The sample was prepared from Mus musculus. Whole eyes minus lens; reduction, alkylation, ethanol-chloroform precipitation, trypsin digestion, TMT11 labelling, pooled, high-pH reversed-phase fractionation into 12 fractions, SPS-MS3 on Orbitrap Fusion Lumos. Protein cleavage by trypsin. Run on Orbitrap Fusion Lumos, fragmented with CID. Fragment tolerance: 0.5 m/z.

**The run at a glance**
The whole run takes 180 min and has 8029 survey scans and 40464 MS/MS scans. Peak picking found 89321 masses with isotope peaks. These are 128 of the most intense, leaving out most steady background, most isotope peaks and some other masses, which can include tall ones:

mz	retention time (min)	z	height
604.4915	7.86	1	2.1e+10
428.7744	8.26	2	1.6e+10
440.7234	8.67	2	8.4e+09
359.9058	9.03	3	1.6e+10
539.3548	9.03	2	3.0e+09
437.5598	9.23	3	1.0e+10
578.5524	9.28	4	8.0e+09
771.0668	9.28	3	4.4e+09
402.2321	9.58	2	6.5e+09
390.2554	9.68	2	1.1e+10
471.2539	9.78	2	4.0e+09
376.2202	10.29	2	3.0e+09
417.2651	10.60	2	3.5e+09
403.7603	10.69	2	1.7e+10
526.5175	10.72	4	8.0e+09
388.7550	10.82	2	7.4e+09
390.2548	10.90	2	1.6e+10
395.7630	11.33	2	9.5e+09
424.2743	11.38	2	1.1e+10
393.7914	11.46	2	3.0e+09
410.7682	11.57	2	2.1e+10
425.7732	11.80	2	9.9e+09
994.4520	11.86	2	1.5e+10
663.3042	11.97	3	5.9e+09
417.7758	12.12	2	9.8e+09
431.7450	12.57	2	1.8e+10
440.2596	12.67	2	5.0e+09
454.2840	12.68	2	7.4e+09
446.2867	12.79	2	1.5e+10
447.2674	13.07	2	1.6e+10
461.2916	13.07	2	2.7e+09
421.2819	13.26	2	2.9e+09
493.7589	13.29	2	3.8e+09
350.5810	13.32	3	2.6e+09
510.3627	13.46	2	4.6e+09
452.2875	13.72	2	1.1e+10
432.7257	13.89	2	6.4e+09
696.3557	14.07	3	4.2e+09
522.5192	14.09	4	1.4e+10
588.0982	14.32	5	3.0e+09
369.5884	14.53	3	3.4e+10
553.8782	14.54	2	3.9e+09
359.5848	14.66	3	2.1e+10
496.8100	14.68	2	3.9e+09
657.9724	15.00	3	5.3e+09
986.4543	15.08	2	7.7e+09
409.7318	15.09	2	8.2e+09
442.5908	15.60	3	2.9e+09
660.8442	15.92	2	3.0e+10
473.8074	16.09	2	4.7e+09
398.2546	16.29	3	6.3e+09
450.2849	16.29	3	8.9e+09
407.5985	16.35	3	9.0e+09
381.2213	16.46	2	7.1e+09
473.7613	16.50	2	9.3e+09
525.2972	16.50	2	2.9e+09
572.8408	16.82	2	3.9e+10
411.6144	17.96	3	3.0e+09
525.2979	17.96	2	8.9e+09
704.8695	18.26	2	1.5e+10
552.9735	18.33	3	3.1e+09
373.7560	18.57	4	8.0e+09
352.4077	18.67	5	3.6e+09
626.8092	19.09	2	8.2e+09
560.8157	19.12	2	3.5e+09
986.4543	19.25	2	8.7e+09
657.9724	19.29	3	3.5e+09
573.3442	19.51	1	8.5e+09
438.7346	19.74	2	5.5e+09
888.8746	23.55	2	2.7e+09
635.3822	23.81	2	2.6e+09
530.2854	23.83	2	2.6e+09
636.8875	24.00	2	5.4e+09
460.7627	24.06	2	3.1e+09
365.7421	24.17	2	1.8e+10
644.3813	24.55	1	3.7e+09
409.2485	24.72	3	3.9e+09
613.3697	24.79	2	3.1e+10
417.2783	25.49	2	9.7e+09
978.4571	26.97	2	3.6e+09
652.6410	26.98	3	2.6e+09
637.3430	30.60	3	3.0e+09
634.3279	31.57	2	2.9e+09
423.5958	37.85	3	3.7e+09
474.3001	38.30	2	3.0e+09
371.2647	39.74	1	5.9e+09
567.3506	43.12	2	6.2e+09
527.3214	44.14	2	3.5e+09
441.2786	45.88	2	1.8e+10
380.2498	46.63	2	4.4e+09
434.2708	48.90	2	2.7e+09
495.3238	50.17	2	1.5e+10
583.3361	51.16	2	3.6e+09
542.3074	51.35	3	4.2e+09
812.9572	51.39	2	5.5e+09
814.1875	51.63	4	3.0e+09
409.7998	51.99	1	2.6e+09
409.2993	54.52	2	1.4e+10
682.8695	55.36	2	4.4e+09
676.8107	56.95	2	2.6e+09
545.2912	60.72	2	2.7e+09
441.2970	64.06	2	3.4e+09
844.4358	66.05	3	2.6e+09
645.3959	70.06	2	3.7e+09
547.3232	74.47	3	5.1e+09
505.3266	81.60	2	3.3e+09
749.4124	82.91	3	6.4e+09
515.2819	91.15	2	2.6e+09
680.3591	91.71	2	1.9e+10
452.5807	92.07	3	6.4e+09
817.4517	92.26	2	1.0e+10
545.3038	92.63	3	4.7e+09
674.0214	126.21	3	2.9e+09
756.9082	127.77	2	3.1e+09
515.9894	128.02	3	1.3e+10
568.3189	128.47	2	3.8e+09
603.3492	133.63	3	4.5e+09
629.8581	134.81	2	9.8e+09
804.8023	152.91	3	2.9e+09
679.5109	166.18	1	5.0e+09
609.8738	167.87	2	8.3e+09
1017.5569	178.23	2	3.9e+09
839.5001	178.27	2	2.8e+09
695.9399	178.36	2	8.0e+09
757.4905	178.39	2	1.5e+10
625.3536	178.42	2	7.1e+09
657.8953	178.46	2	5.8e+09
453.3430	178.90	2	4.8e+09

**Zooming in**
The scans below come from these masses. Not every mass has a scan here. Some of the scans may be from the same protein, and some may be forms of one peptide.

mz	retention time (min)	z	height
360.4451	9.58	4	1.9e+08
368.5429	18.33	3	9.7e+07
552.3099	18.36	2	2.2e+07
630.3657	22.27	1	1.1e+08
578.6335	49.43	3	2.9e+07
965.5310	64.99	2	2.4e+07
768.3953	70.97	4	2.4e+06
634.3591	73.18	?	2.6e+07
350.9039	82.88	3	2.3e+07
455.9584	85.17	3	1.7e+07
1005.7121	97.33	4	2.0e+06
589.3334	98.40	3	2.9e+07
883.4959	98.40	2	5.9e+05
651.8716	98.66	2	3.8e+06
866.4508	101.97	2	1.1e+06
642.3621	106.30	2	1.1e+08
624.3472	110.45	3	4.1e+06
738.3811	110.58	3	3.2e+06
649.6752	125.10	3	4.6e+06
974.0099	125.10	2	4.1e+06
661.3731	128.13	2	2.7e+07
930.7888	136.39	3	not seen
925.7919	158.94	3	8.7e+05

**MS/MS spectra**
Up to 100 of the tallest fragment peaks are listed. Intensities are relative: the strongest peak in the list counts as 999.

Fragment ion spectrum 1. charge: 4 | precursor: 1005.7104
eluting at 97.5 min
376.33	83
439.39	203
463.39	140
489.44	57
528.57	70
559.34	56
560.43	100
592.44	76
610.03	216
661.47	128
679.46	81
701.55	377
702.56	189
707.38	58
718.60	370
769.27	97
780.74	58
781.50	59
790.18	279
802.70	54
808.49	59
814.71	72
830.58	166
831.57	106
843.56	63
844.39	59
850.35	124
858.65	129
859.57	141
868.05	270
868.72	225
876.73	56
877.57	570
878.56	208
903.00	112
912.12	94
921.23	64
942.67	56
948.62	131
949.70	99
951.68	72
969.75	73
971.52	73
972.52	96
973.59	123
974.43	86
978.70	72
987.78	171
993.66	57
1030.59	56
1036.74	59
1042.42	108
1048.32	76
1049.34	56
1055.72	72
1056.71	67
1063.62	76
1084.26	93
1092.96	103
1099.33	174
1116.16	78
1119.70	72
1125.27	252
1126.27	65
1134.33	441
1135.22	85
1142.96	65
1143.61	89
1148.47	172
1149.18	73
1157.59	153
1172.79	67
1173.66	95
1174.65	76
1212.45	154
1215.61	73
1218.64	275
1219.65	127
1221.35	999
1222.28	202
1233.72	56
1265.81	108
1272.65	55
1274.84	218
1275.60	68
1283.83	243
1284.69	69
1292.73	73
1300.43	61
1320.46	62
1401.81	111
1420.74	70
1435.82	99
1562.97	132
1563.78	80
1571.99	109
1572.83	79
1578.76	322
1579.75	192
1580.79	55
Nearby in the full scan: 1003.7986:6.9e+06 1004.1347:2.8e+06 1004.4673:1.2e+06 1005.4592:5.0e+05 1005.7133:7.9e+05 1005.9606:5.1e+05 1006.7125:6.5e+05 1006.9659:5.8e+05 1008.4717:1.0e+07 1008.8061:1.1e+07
Labelled peaks: {"1221.35": "y21(2+)", "877.57": "y6", "1134.33": "b19-H2O(2+)", "718.60": "y12(2+)", "1578.76": "b13", "1218.64": "b9", "868.05": "y15(2+)", "1283.83": "b22-H2O(2+)", "878.56": "y6 13C", "439.39": "y6(2+) or b6(2+)", "1579.75": "b13 13C", "1099.33": "y19(2+)", "859.57": "y6-H2O or b6-H2O", "463.39": "y2", "1562.97": "b28-H2O(2+) or y28-H2O(2+)", "948.62": "y7", "661.47": "y4-H2O", "1219.65": "b9 13C", "1571.99": "y28(2+) or b28(2+)", "560.43": "b3", "949.70": "y7 13C", "1435.82": "y12", "376.33": "y1", "679.46": "y4", "1063.62": "y8", "592.44": "y3", "1292.73": "b22(2+)", "1119.70": "b8", "1420.74": "b11", "1172.79": "y20(2+)", "1300.43": "y23(2+)"}
Peptide matches:
1. [TMT6plex]-TNDSTEQNVSDGTPM[Oxidation]PDSYPTTPSSTDAPTSESK[TMT6plex] via the M+1 peak - 60%
2. [TMT6plex]-TNDSTEQNVSDGTP[Oxidation]MPDSYPTTPSSTDAPTSESK[TMT6plex] via the M+1 peak - 25%
3. [TMT6plex]-TNDSTEQNVSDGTPMP[Oxidation]DSYPTTPSSTDAPTSESK[TMT6plex] via the M+1 peak - 10%
The fragments leave the site open.

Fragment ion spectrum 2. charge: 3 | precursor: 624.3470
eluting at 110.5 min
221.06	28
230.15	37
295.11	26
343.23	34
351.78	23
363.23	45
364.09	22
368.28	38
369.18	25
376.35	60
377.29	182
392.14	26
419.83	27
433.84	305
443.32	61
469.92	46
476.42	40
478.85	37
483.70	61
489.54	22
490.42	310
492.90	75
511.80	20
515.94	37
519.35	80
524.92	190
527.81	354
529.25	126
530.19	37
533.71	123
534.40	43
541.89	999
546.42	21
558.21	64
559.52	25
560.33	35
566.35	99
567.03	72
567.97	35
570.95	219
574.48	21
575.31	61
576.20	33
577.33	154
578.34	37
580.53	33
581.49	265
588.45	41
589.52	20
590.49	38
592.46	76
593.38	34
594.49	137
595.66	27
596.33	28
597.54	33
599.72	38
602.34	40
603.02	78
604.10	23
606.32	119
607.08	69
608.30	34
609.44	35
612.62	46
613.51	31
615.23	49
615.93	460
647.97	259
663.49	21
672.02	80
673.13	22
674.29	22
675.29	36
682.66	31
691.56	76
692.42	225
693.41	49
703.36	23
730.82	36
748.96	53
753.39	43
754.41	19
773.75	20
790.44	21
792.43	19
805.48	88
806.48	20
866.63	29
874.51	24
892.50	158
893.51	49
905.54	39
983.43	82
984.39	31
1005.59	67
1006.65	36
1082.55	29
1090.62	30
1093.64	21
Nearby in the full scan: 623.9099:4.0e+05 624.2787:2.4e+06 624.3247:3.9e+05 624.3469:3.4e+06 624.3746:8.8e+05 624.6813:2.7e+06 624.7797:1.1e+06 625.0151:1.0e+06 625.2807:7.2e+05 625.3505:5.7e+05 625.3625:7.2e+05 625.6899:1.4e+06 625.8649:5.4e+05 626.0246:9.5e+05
Labelled peaks: {"490.42": "y2 or b7(2+)", "433.84": "b6(2+)", "581.49": "b9-H2O(2+)", "647.97": "b10(2+)", "692.42": "y4", "524.92": "b8-H2O(2+)", "377.29": "b5(2+)", "892.50": "y6", "577.33": "y3", "529.25": "b3", "533.71": "b8(2+)", "805.48": "y5", "672.02": "y10(2+)", "519.35": "y12(3+)", "1005.59": "y7", "376.35": "y1", "893.51": "y6 13C", "693.41": "y4 13C", "753.39": "b5", "530.19": "b3 13C", "578.34": "y3 13C", "1006.65": "y7 13C", "806.48": "y5 13C", "754.41": "b5 13C"}
Peptide matches:
1. [TMT6plex]-SPDSHLLSLDSNK[TMT6plex] - 99%

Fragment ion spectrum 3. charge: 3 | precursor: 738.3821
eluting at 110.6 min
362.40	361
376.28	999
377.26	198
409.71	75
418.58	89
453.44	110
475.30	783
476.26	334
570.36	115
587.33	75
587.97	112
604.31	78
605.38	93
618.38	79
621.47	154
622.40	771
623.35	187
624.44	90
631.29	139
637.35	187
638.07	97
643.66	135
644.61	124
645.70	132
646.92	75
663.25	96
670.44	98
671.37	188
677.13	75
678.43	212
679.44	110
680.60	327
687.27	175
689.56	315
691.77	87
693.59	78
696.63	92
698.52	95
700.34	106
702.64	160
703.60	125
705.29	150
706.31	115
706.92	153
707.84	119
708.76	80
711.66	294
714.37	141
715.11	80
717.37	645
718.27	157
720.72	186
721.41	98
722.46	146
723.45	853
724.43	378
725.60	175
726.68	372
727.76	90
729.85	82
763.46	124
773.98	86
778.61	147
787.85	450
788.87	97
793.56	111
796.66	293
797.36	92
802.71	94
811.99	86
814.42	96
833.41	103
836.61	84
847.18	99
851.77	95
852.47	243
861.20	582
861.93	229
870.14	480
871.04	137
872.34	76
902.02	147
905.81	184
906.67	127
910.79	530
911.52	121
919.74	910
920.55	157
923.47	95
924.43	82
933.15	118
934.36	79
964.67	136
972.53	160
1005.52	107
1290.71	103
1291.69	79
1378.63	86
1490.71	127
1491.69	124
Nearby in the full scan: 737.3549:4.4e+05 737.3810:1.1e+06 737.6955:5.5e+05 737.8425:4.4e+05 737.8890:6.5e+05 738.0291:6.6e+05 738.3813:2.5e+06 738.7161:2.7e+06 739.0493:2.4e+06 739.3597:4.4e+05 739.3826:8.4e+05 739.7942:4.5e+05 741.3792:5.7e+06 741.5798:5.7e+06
Labelled peaks: {"376.28": "y1", "919.74": "b18(2+)", "723.45": "y4", "475.30": "y2", "622.40": "y3", "861.20": "b17-H2O(2+)", "870.14": "b17(2+)", "724.43": "y4 13C", "362.40": "y4(2+)", "476.26": "y2 13C", "680.60": "b14-H2O(2+)", "689.56": "b14(2+)", "796.66": "b16(2+)", "377.26": "y1 13C", "623.35": "y3 13C", "621.47": "b6", "964.67": "y16(2+)", "1490.71": "b15", "1491.69": "b15 13C", "700.34": "b7-H2O", "1290.71": "b13", "833.41": "b8", "923.47": "y6", "836.61": "y5", "1291.69": "b13 13C"}
Peptide matches:
1. VSVPTHPDDVGDASLTM[Oxidation]VK[TMT6plex] - 99%

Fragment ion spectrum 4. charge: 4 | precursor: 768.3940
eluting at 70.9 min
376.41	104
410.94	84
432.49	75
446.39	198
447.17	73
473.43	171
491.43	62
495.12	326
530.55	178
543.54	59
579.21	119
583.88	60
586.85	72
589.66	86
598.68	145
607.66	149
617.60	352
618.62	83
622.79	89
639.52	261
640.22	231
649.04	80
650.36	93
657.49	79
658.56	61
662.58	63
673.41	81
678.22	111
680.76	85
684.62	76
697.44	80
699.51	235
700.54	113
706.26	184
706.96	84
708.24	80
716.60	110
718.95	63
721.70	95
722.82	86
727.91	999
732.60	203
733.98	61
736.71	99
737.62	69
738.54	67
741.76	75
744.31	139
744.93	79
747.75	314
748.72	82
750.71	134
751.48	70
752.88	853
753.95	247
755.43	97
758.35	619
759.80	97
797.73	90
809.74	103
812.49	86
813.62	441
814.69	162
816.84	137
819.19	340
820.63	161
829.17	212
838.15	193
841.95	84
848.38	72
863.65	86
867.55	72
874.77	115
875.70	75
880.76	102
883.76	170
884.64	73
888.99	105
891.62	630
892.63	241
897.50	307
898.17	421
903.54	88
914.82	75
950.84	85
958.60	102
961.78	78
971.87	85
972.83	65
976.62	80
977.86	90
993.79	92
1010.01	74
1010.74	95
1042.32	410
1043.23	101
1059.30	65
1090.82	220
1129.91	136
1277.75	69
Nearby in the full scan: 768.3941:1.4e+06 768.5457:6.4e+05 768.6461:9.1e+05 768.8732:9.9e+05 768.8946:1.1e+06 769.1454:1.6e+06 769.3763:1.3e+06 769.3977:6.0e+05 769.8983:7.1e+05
Labelled peaks: {"891.62": "b6", "813.62": "y6", "1042.32": "y18(2+)", "617.60": "y4", "819.19": "b21(3+)", "495.12": "b7(2+)", "897.50": "b15(2+)", "639.52": "b4-H2O or y10(2+)", "892.63": "b6 13C", "1090.82": "y19(2+)", "829.17": "y13(2+) or b14(2+)", "446.39": "b6(2+)", "530.55": "y3", "473.43": "y2", "814.69": "y6 13C", "1129.91": "b19(2+)", "716.60": "y5", "376.41": "y1", "993.79": "y17(2+)", "863.65": "a6", "410.94": "b5(2+)", "618.62": "y4 13C", "976.62": "y7", "657.49": "b4", "914.82": "y15(2+)", "1277.75": "y10", "543.54": "b8(2+)"}
Peptide matches:
1. [TMT6plex]-REAAYAPPASGNQNHPGM[Oxidation]YPVSGPK[TMT6plex] - 98%

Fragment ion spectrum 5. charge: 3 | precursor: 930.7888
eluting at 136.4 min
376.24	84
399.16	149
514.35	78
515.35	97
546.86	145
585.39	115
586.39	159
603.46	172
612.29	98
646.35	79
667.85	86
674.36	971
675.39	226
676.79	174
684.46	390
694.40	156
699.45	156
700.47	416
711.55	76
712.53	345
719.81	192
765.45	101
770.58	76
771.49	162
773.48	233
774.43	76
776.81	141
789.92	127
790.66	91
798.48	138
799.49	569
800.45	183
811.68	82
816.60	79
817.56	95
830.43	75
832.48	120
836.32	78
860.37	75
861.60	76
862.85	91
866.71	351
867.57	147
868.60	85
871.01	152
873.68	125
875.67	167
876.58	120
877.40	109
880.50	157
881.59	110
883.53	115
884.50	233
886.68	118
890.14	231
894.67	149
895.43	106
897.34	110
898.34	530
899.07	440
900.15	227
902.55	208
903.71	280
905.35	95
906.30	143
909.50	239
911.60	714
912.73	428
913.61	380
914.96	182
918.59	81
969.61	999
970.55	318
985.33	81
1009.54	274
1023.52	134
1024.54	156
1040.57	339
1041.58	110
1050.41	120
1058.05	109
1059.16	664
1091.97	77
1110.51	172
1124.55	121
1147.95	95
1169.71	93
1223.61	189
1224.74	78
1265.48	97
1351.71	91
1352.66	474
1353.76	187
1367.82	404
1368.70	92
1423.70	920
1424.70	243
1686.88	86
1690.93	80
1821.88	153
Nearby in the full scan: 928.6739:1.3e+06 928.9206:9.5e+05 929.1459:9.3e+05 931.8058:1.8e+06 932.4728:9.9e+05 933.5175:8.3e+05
Labelled peaks: {"969.61": "y9", "674.36": "y6", "1423.70": "b11", "911.60": "b15(2+)", "1059.16": "b18(2+)", "1352.66": "b10", "1367.82": "y13", "684.46": "y13(2+)", "712.53": "b11(2+)", "1040.57": "y10", "970.55": "y9 13C", "1009.54": "b7 or b17(2+)", "1424.70": "b11 13C", "773.48": "y7", "675.39": "y6 13C", "902.55": "b15-H2O(2+)", "719.81": "y14(2+)", "1223.61": "b9 or y23(2+)", "1353.76": "b10 13C", "1110.51": "b8", "880.50": "b6", "1821.88": "b15", "585.39": "y11(2+)", "881.59": "b6 13C", "1041.58": "y10 13C", "1265.48": "b22(2+)", "1169.71": "y11", "1368.70": "y13 13C", "811.68": "b13(2+)", "646.35": "b4", "774.43": "y7 13C"}
Peptide matches:
1. [TMT6plex]-DETASM[Oxidation]ETLEAPTEAPVVPTDVSR - 99%

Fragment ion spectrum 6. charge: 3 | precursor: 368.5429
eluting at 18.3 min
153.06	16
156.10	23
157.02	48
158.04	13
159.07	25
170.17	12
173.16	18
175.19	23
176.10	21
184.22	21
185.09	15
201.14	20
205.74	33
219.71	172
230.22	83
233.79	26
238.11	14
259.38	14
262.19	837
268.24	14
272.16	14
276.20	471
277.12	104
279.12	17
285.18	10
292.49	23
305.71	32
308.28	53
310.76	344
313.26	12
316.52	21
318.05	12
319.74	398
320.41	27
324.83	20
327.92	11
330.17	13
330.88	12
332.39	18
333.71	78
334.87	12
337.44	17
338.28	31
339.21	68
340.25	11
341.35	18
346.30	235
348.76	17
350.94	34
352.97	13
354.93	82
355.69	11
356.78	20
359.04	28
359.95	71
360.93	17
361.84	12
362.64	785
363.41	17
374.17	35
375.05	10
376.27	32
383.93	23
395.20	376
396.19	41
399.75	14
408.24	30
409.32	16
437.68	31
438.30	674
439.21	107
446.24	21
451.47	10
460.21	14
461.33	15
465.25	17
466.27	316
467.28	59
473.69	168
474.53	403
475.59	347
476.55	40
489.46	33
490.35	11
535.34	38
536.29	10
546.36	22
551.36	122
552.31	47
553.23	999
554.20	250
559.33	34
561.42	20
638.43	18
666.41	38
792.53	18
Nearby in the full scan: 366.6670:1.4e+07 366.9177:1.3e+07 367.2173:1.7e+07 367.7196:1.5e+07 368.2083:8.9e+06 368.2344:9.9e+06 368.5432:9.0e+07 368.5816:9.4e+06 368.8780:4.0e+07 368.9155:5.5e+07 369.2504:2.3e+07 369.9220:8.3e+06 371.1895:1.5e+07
Labelled peaks: {"553.23": "y5", "362.64": "precursor-H2O(3+)", "438.30": "b2", "276.20": "b3(2+)", "319.74": "b4(2+)", "395.20": "y3", "310.76": "b4-H2O(2+)", "466.27": "y4", "554.20": "y5 13C", "346.30": "b5-H2O(2+)", "219.71": "b2(2+)", "551.36": "b3", "439.21": "b2 13C", "354.93": "b5(2+)", "333.71": "y6(2+)", "339.21": "a1", "467.28": "y4 13C", "552.31": "b3 13C", "396.19": "y3 13C", "666.41": "y6", "338.28": "y2", "233.79": "y4(2+)", "175.19": "y1", "383.93": "b6(2+)"}
Peptide matches:
1. [TMT6plex]-HALSAGYR - 99%

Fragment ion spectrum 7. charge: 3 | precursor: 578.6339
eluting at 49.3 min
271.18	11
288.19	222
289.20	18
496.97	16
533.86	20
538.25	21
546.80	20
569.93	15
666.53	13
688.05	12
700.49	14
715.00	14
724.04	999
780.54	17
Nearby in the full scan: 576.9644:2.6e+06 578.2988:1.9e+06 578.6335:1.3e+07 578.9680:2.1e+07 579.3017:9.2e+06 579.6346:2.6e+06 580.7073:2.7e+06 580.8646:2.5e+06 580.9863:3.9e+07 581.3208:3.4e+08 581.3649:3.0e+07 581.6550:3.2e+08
Labelled peaks: {"724.04": "b11(2+)", "288.19": "y2"}
Peptide matches:
1. [TMT6plex]-SEESSSRLPEDIR - 90%

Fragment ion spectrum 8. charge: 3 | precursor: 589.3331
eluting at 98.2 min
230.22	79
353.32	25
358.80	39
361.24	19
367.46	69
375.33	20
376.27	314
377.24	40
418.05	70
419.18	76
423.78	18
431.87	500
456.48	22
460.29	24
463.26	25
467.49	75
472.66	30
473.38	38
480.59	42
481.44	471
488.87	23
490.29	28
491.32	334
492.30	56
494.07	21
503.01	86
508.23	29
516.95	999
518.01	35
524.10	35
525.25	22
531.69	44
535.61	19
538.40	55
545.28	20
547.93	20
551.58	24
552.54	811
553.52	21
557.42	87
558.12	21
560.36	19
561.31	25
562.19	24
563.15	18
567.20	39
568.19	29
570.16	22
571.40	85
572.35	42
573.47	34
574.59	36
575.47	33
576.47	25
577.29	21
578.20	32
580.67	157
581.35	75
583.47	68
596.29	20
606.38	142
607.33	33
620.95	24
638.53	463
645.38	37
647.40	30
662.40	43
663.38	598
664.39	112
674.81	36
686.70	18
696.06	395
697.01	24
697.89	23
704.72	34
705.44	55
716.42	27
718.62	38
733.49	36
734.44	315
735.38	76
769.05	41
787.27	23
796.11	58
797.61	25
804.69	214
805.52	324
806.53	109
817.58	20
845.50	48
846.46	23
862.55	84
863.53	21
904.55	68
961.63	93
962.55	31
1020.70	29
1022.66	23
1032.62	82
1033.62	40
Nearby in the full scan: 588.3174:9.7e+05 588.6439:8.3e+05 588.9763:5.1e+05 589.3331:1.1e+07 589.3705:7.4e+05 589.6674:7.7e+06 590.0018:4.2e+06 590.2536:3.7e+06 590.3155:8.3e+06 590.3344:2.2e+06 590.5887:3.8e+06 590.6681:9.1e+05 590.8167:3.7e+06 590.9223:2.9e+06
Labelled peaks: {"516.95": "b7(2+)", "552.54": "b8(2+)", "663.38": "y4", "431.87": "b5(2+)", "481.44": "b6(2+)", "638.53": "b10(2+)", "696.06": "b11(2+)", "491.32": "y2", "805.52": "y6", "734.44": "y5", "376.27": "y1", "580.67": "b9(2+)", "606.38": "y3", "664.39": "y4 13C", "806.53": "y6 13C", "961.63": "b6", "862.55": "b5", "1032.62": "b7", "735.38": "y5 13C", "904.55": "y7", "492.30": "y2 13C", "845.50": "b5-NH3", "662.40": "b3", "377.24": "y1 13C", "473.38": "y2-H2O", "733.49": "b4", "607.33": "y3 13C", "962.55": "b6 13C", "846.46": "b5-NH3 13C", "863.53": "b5 13C"}
Peptide matches:
1. [TMT6plex]-RYLAEVAAGDDK[TMT6plex] - 99%

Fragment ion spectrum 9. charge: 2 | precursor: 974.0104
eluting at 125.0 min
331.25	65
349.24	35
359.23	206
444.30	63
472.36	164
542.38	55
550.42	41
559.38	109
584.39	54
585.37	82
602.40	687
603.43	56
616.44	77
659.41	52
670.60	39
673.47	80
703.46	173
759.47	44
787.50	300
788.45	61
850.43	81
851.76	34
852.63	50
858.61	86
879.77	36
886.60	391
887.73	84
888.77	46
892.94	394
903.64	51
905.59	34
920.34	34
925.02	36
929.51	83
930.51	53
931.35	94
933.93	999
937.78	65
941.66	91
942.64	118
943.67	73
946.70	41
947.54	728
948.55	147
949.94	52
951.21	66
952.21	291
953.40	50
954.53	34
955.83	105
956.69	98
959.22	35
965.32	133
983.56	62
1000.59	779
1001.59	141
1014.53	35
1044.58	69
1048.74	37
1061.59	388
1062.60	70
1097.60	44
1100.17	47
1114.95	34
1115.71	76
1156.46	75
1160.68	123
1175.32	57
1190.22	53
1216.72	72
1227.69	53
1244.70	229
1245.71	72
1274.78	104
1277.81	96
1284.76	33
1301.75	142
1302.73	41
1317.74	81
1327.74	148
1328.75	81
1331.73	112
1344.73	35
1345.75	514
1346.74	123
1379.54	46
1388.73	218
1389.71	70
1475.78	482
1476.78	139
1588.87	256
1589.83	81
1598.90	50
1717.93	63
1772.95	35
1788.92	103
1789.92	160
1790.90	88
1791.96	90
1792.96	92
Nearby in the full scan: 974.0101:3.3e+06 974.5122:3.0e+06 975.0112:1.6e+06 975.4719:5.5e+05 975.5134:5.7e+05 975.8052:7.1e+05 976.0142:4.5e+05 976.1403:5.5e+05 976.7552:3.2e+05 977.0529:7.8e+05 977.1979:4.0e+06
Labelled peaks: {"1000.59": "b8", "947.54": "y9", "602.40": "y6", "1345.75": "b11", "1475.78": "y15", "886.60": "b7", "1061.59": "y10", "787.50": "b6", "1588.87": "y16", "1244.70": "b10", "1388.73": "y14", "359.23": "b1", "703.46": "y7", "472.36": "b2", "1327.74": "b11-H2O", "948.55": "y9 13C", "1001.59": "b8 13C", "1476.78": "y15 13C", "965.32": "precursor-H2O(2+)", "1346.74": "b11 13C", "1160.68": "y11", "1331.73": "y13", "559.38": "b3", "1274.78": "y12", "858.61": "a7", "887.73": "b7 13C", "929.51": "y9-H2O", "585.37": "y6-NH3", "1317.74": "a11", "850.43": "y8", "1589.83": "y16 13C", "673.47": "b5", "616.44": "b4", "1216.72": "a10", "1245.71": "b10 13C", "1389.71": "y14 13C", "1062.60": "y10 13C", "1044.58": "y10-NH3", "444.30": "a2", "983.56": "b8-NH3", "788.45": "b6 13C", "603.43": "y6 13C", "542.38": "b3-NH3", "584.39": "y6-H2O", "1227.69": "b10-NH3", "1598.90": "b14", "1097.60": "b9", "759.47": "a6", "349.24": "y3", "1772.95": "b16"}
Peptide matches:
1. [TMT6plex]-EISGGNVNPFTPGVSSR - 99%

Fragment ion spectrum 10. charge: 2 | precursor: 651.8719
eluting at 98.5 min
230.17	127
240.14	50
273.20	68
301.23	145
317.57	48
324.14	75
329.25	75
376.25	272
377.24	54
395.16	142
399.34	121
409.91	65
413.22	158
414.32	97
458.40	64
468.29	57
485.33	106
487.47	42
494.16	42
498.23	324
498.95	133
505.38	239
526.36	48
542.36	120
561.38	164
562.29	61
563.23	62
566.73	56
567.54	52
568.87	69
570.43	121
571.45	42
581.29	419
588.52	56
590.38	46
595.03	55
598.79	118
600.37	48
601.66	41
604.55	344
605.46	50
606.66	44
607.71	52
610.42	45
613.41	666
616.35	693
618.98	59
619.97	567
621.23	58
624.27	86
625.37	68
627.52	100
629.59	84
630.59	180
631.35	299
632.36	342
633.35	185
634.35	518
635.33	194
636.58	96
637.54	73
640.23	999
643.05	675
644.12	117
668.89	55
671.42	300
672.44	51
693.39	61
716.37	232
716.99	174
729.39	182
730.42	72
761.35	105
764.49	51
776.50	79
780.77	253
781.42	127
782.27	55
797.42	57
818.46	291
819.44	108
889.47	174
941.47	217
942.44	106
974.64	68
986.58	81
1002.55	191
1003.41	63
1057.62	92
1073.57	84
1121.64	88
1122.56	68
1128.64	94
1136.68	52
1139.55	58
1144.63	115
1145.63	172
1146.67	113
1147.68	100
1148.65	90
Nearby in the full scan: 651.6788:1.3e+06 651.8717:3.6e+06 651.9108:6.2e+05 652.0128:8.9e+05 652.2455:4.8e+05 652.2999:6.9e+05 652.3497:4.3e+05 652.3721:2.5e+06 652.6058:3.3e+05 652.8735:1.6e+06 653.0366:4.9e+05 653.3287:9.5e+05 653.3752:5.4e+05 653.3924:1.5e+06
Labelled peaks: {"643.05": "precursor-H2O(2+)", "632.36": "y6", "671.42": "b4", "818.46": "b5", "1002.55": "y9", "633.35": "y6 13C", "889.47": "y8", "301.23": "b1", "542.36": "b3", "819.44": "b5 13C", "485.33": "y5", "761.35": "y7", "414.32": "b2", "1128.64": "b9", "1057.62": "b8", "986.58": "b7", "273.20": "a1", "1003.41": "y9 13C", "468.29": "y5-NH3", "672.44": "b4 13C"}
Peptide matches:
1. [TMT6plex]-ALQEFPAAAR - 90%

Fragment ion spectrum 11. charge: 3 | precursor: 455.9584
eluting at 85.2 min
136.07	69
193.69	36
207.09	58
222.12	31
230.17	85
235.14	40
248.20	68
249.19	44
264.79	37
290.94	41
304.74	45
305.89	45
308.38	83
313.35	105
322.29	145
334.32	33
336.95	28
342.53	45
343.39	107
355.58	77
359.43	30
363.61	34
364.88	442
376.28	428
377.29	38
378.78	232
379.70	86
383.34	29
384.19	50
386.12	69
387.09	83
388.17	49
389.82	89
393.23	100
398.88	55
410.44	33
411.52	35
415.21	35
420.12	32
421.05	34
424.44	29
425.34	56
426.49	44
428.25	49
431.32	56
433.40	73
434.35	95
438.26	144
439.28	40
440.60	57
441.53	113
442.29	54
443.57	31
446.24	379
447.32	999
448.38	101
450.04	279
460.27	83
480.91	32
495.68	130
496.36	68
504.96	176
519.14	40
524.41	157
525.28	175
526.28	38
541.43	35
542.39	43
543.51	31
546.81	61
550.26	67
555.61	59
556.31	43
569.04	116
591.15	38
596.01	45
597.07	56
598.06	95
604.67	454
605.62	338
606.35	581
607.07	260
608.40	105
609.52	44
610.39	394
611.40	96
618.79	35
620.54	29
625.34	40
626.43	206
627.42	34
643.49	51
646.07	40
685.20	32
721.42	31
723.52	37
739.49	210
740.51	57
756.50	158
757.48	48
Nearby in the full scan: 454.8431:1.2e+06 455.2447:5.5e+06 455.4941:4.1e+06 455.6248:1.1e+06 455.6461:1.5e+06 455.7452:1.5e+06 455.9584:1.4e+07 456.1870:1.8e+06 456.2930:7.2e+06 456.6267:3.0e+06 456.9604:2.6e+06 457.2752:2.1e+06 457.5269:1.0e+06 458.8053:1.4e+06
Labelled peaks: {"447.32": "y2", "376.28": "y1", "610.39": "y3", "450.04": "precursor-H2O(3+)", "378.78": "b5(2+)", "756.50": "b5", "322.29": "b4(2+)", "495.68": "b7(2+)", "313.35": "b4-H2O(2+)", "448.38": "y2 13C", "611.40": "y3 13C", "460.27": "b6(2+)", "136.07": "immonium Y", "643.49": "b4", "757.48": "b5 13C", "556.31": "b3", "377.29": "y1 13C", "723.52": "y4"}
Peptide matches:
1. [TMT6plex]-RGLSLYAK[TMT6plex] - 99%

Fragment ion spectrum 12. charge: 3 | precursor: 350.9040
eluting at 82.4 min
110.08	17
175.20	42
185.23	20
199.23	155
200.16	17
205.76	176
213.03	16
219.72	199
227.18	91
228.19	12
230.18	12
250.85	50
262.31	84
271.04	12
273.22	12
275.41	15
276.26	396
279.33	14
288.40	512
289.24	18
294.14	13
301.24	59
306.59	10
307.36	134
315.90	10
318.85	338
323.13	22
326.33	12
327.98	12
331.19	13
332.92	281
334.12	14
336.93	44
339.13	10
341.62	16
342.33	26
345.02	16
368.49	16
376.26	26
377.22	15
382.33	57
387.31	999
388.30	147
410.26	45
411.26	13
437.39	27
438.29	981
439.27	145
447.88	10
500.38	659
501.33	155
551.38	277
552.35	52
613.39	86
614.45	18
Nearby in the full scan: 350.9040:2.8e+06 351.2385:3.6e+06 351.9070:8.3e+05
Labelled peaks: {"387.31": "y3", "438.29": "b2", "500.38": "y4", "288.40": "y2", "276.26": "b3(2+)", "332.92": "b4(2+)", "551.38": "b3", "219.72": "b2(2+)", "501.33": "y4 13C", "388.30": "y3 13C", "439.27": "b2 13C", "307.36": "y5(2+)", "613.39": "y5", "301.24": "b1", "382.33": "b5(2+)", "552.35": "b3 13C", "410.26": "a2", "175.20": "y1", "614.45": "y5 13C"}
Peptide matches:
1. [TMT6plex]-AHLIVLR - 99%

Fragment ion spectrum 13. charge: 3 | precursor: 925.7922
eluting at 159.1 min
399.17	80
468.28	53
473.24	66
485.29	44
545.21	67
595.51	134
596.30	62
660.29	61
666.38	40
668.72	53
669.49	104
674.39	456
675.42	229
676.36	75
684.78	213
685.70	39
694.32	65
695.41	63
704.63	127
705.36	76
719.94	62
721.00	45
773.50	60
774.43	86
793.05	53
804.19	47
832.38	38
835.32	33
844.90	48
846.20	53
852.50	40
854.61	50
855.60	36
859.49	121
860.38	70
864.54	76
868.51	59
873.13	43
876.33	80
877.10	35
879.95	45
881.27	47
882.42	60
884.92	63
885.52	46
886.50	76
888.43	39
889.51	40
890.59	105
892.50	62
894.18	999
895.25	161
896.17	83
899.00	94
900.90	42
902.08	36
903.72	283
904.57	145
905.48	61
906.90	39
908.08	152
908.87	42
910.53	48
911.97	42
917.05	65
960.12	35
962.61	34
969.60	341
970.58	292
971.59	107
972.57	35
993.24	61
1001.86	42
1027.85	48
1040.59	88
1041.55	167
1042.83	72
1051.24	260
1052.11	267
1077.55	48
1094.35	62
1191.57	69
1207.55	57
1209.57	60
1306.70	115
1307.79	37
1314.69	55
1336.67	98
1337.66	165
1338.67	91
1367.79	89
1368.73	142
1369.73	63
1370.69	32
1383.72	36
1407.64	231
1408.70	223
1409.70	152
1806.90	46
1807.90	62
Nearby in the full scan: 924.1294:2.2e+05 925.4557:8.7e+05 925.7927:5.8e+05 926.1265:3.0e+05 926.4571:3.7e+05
Labelled peaks: {"894.18": "b15-H2O(2+)", "674.39": "y6", "969.60": "y9", "903.72": "b15(2+)", "1051.24": "b18(2+)", "1407.64": "b11", "675.42": "y6 13C", "1408.70": "b11 13C", "684.78": "y13(2+)", "704.63": "b11(2+)", "1336.67": "b10", "1367.79": "y13", "1040.59": "y10", "864.54": "b6", "719.94": "y14(2+)", "773.50": "y7"}
Peptide matches:
1. [TMT6plex]-DETASMETLEAPTEAPVVPTDVSR via the M+1 peak - 90%

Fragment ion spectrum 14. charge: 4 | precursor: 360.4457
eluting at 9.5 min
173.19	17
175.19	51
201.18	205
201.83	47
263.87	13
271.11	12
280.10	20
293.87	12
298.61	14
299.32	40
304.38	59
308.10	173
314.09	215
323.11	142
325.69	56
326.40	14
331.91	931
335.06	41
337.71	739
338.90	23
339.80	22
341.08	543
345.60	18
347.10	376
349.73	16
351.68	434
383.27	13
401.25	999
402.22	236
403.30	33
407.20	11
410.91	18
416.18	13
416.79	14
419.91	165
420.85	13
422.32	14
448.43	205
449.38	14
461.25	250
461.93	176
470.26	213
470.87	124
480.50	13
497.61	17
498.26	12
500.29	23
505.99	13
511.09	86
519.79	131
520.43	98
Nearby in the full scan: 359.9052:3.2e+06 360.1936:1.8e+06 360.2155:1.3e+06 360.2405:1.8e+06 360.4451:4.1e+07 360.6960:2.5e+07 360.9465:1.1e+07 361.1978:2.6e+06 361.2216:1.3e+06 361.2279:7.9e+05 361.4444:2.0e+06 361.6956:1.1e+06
Labelled peaks: {"401.25": "y3", "351.68": "b4(2+)", "347.10": "b7(3+)", "461.25": "b6-H2O(2+)", "402.22": "y3 13C", "314.09": "b6(3+)", "470.26": "b6(2+)", "201.18": "y3(2+)", "419.91": "b5(2+)", "519.79": "b7(2+)", "304.38": "y2", "175.19": "y1", "500.29": "y4"}
Peptide matches:
1. [TMT6plex]-AREDHTVPER - 80%

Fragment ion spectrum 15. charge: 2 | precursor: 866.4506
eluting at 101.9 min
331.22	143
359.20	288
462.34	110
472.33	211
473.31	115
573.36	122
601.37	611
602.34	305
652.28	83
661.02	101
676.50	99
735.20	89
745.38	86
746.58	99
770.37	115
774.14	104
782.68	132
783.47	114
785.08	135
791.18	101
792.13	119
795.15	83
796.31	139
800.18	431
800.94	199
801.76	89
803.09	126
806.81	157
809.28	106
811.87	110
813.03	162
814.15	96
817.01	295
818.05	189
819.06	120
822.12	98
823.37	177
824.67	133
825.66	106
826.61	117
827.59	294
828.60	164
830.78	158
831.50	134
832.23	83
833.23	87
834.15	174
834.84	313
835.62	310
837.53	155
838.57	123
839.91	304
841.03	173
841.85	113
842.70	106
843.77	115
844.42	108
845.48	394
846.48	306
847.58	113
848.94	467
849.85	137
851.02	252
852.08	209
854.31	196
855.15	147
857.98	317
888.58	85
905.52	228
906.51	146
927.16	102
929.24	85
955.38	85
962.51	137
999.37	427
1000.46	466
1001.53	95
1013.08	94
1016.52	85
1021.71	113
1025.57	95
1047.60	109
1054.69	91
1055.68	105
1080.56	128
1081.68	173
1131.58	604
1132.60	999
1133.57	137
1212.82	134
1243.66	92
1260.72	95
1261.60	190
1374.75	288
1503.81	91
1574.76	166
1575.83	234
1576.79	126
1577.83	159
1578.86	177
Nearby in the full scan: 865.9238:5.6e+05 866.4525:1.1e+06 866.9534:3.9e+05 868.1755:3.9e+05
Labelled peaks: {"601.37": "b3", "1131.58": "y11", "602.34": "b3 13C", "827.59": "b5", "359.20": "b1", "905.52": "y9", "472.33": "b2", "828.60": "b5 13C", "906.51": "y9 13C", "331.22": "a1", "573.36": "a3 or y5-H2O", "462.34": "y4", "1260.72": "y12", "1054.69": "b8", "1016.52": "y10-H2O"}
Peptide matches:
1. [TMT6plex]-ELEPEAGVSESISR - 99%

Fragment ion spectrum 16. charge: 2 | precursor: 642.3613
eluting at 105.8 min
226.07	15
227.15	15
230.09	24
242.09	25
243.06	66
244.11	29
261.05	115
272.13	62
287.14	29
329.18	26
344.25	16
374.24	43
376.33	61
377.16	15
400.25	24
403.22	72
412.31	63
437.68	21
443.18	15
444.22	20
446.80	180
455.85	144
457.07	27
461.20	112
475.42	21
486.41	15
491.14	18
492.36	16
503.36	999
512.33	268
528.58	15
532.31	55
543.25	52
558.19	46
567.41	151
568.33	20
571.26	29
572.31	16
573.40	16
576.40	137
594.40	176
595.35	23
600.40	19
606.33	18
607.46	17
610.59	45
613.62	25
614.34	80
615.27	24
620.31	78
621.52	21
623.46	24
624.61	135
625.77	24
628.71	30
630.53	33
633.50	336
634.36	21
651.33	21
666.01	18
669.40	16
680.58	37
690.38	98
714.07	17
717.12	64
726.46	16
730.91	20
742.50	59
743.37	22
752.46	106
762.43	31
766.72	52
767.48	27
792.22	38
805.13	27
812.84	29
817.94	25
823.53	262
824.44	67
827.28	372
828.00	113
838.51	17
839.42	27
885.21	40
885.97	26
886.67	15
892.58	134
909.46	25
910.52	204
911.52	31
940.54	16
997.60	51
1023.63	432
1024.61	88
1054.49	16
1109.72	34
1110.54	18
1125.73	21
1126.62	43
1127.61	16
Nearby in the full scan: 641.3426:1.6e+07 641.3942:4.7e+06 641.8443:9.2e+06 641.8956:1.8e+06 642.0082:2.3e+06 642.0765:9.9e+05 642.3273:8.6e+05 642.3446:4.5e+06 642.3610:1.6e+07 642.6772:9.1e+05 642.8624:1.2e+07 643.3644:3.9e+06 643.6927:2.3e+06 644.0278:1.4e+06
Labelled peaks: {"1023.63": "b9", "633.50": "precursor-H2O(2+)", "823.53": "b7", "910.52": "b8", "594.40": "b4", "576.40": "b4-H2O", "892.58": "b8-H2O", "261.05": "y2", "461.20": "y4", "752.46": "b6", "690.38": "y7", "1024.61": "b9 13C", "824.44": "b7 13C", "532.31": "y5", "997.60": "y10", "374.24": "y3", "911.52": "b8 13C", "287.14": "b1", "623.46": "a5", "595.35": "b4 13C", "651.33": "b5"}
Peptide matches:
1. [TMT6plex]-GPPLGTASLQN - 99%

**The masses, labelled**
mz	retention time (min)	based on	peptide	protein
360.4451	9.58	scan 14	[TMT6plex]-AREDHTVPER (uncertain)	Itih3, if the peptide is right
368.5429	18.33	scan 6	[TMT6plex]-HALSAGYR	Akr1a1
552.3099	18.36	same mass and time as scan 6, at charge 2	[TMT6plex]-HALSAGYR	Akr1a1
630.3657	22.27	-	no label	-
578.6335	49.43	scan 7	[TMT6plex]-SEESSSRLPEDIR	Ckap4
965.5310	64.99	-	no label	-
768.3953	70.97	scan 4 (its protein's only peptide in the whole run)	[TMT6plex]-REAAYAPPASGNQNHPGM[Oxidation]YPVSGPK[TMT6plex]	Lpp (rests on one peptide)
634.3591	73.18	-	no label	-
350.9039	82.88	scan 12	[TMT6plex]-AHLIVLR	Orm1
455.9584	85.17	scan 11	[TMT6plex]-RGLSLYAK[TMT6plex]	Orm1
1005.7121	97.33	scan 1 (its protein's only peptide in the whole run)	[TMT6plex]-TNDSTEQNVSDGTPM[Oxidation]PDSYPTTPSSTDAPTSESK[TMT6plex] via the M+1 peak (site uncertain)	Huwe1 (rests on one peptide)
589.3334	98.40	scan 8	[TMT6plex]-RYLAEVAAGDDK[TMT6plex]	Ywhaz
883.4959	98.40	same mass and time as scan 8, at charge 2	[TMT6plex]-RYLAEVAAGDDK[TMT6plex]	Ywhaz
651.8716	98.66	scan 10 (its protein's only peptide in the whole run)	[TMT6plex]-ALQEFPAAAR	Jmjd7 (rests on one peptide)
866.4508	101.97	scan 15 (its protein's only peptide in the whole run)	[TMT6plex]-ELEPEAGVSESISR	Sash1 (rests on one peptide)
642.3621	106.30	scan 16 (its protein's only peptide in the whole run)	[TMT6plex]-GPPLGTASLQN	Impdh1 (rests on one peptide)
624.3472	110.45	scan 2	[TMT6plex]-SPDSHLLSLDSNK[TMT6plex]	Impg1
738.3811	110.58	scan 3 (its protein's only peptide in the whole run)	VSVPTHPDDVGDASLTM[Oxidation]VK[TMT6plex]	Vcan (rests on one peptide)
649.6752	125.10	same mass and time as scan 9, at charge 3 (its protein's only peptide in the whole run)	[TMT6plex]-EISGGNVNPFTPGVSSR	Heatr5b (rests on one peptide)
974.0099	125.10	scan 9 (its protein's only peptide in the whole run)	[TMT6plex]-EISGGNVNPFTPGVSSR	Heatr5b (rests on one peptide)
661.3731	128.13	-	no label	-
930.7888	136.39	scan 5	[TMT6plex]-DETASM[Oxidation]ETLEAPTEAPVVPTDVSR	Impg1
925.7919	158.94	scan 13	[TMT6plex]-DETASMETLEAPTEAPVVPTDVSR via the M+1 peak	Impg1

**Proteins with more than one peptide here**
- Scans 2, 5 and 13: 2 peptides of Interphotoreceptor matrix proteoglycan 1 (Impg1, Q8R1W8). These scans cover residues 167-190 and 320-332 of its 798 residues.
- Scans 11 and 12: 2 peptides of Alpha-1-acid glycoprotein 1 (Orm1, Q60590). These scans cover residues 118-124 and 141-148 of its 207 residues.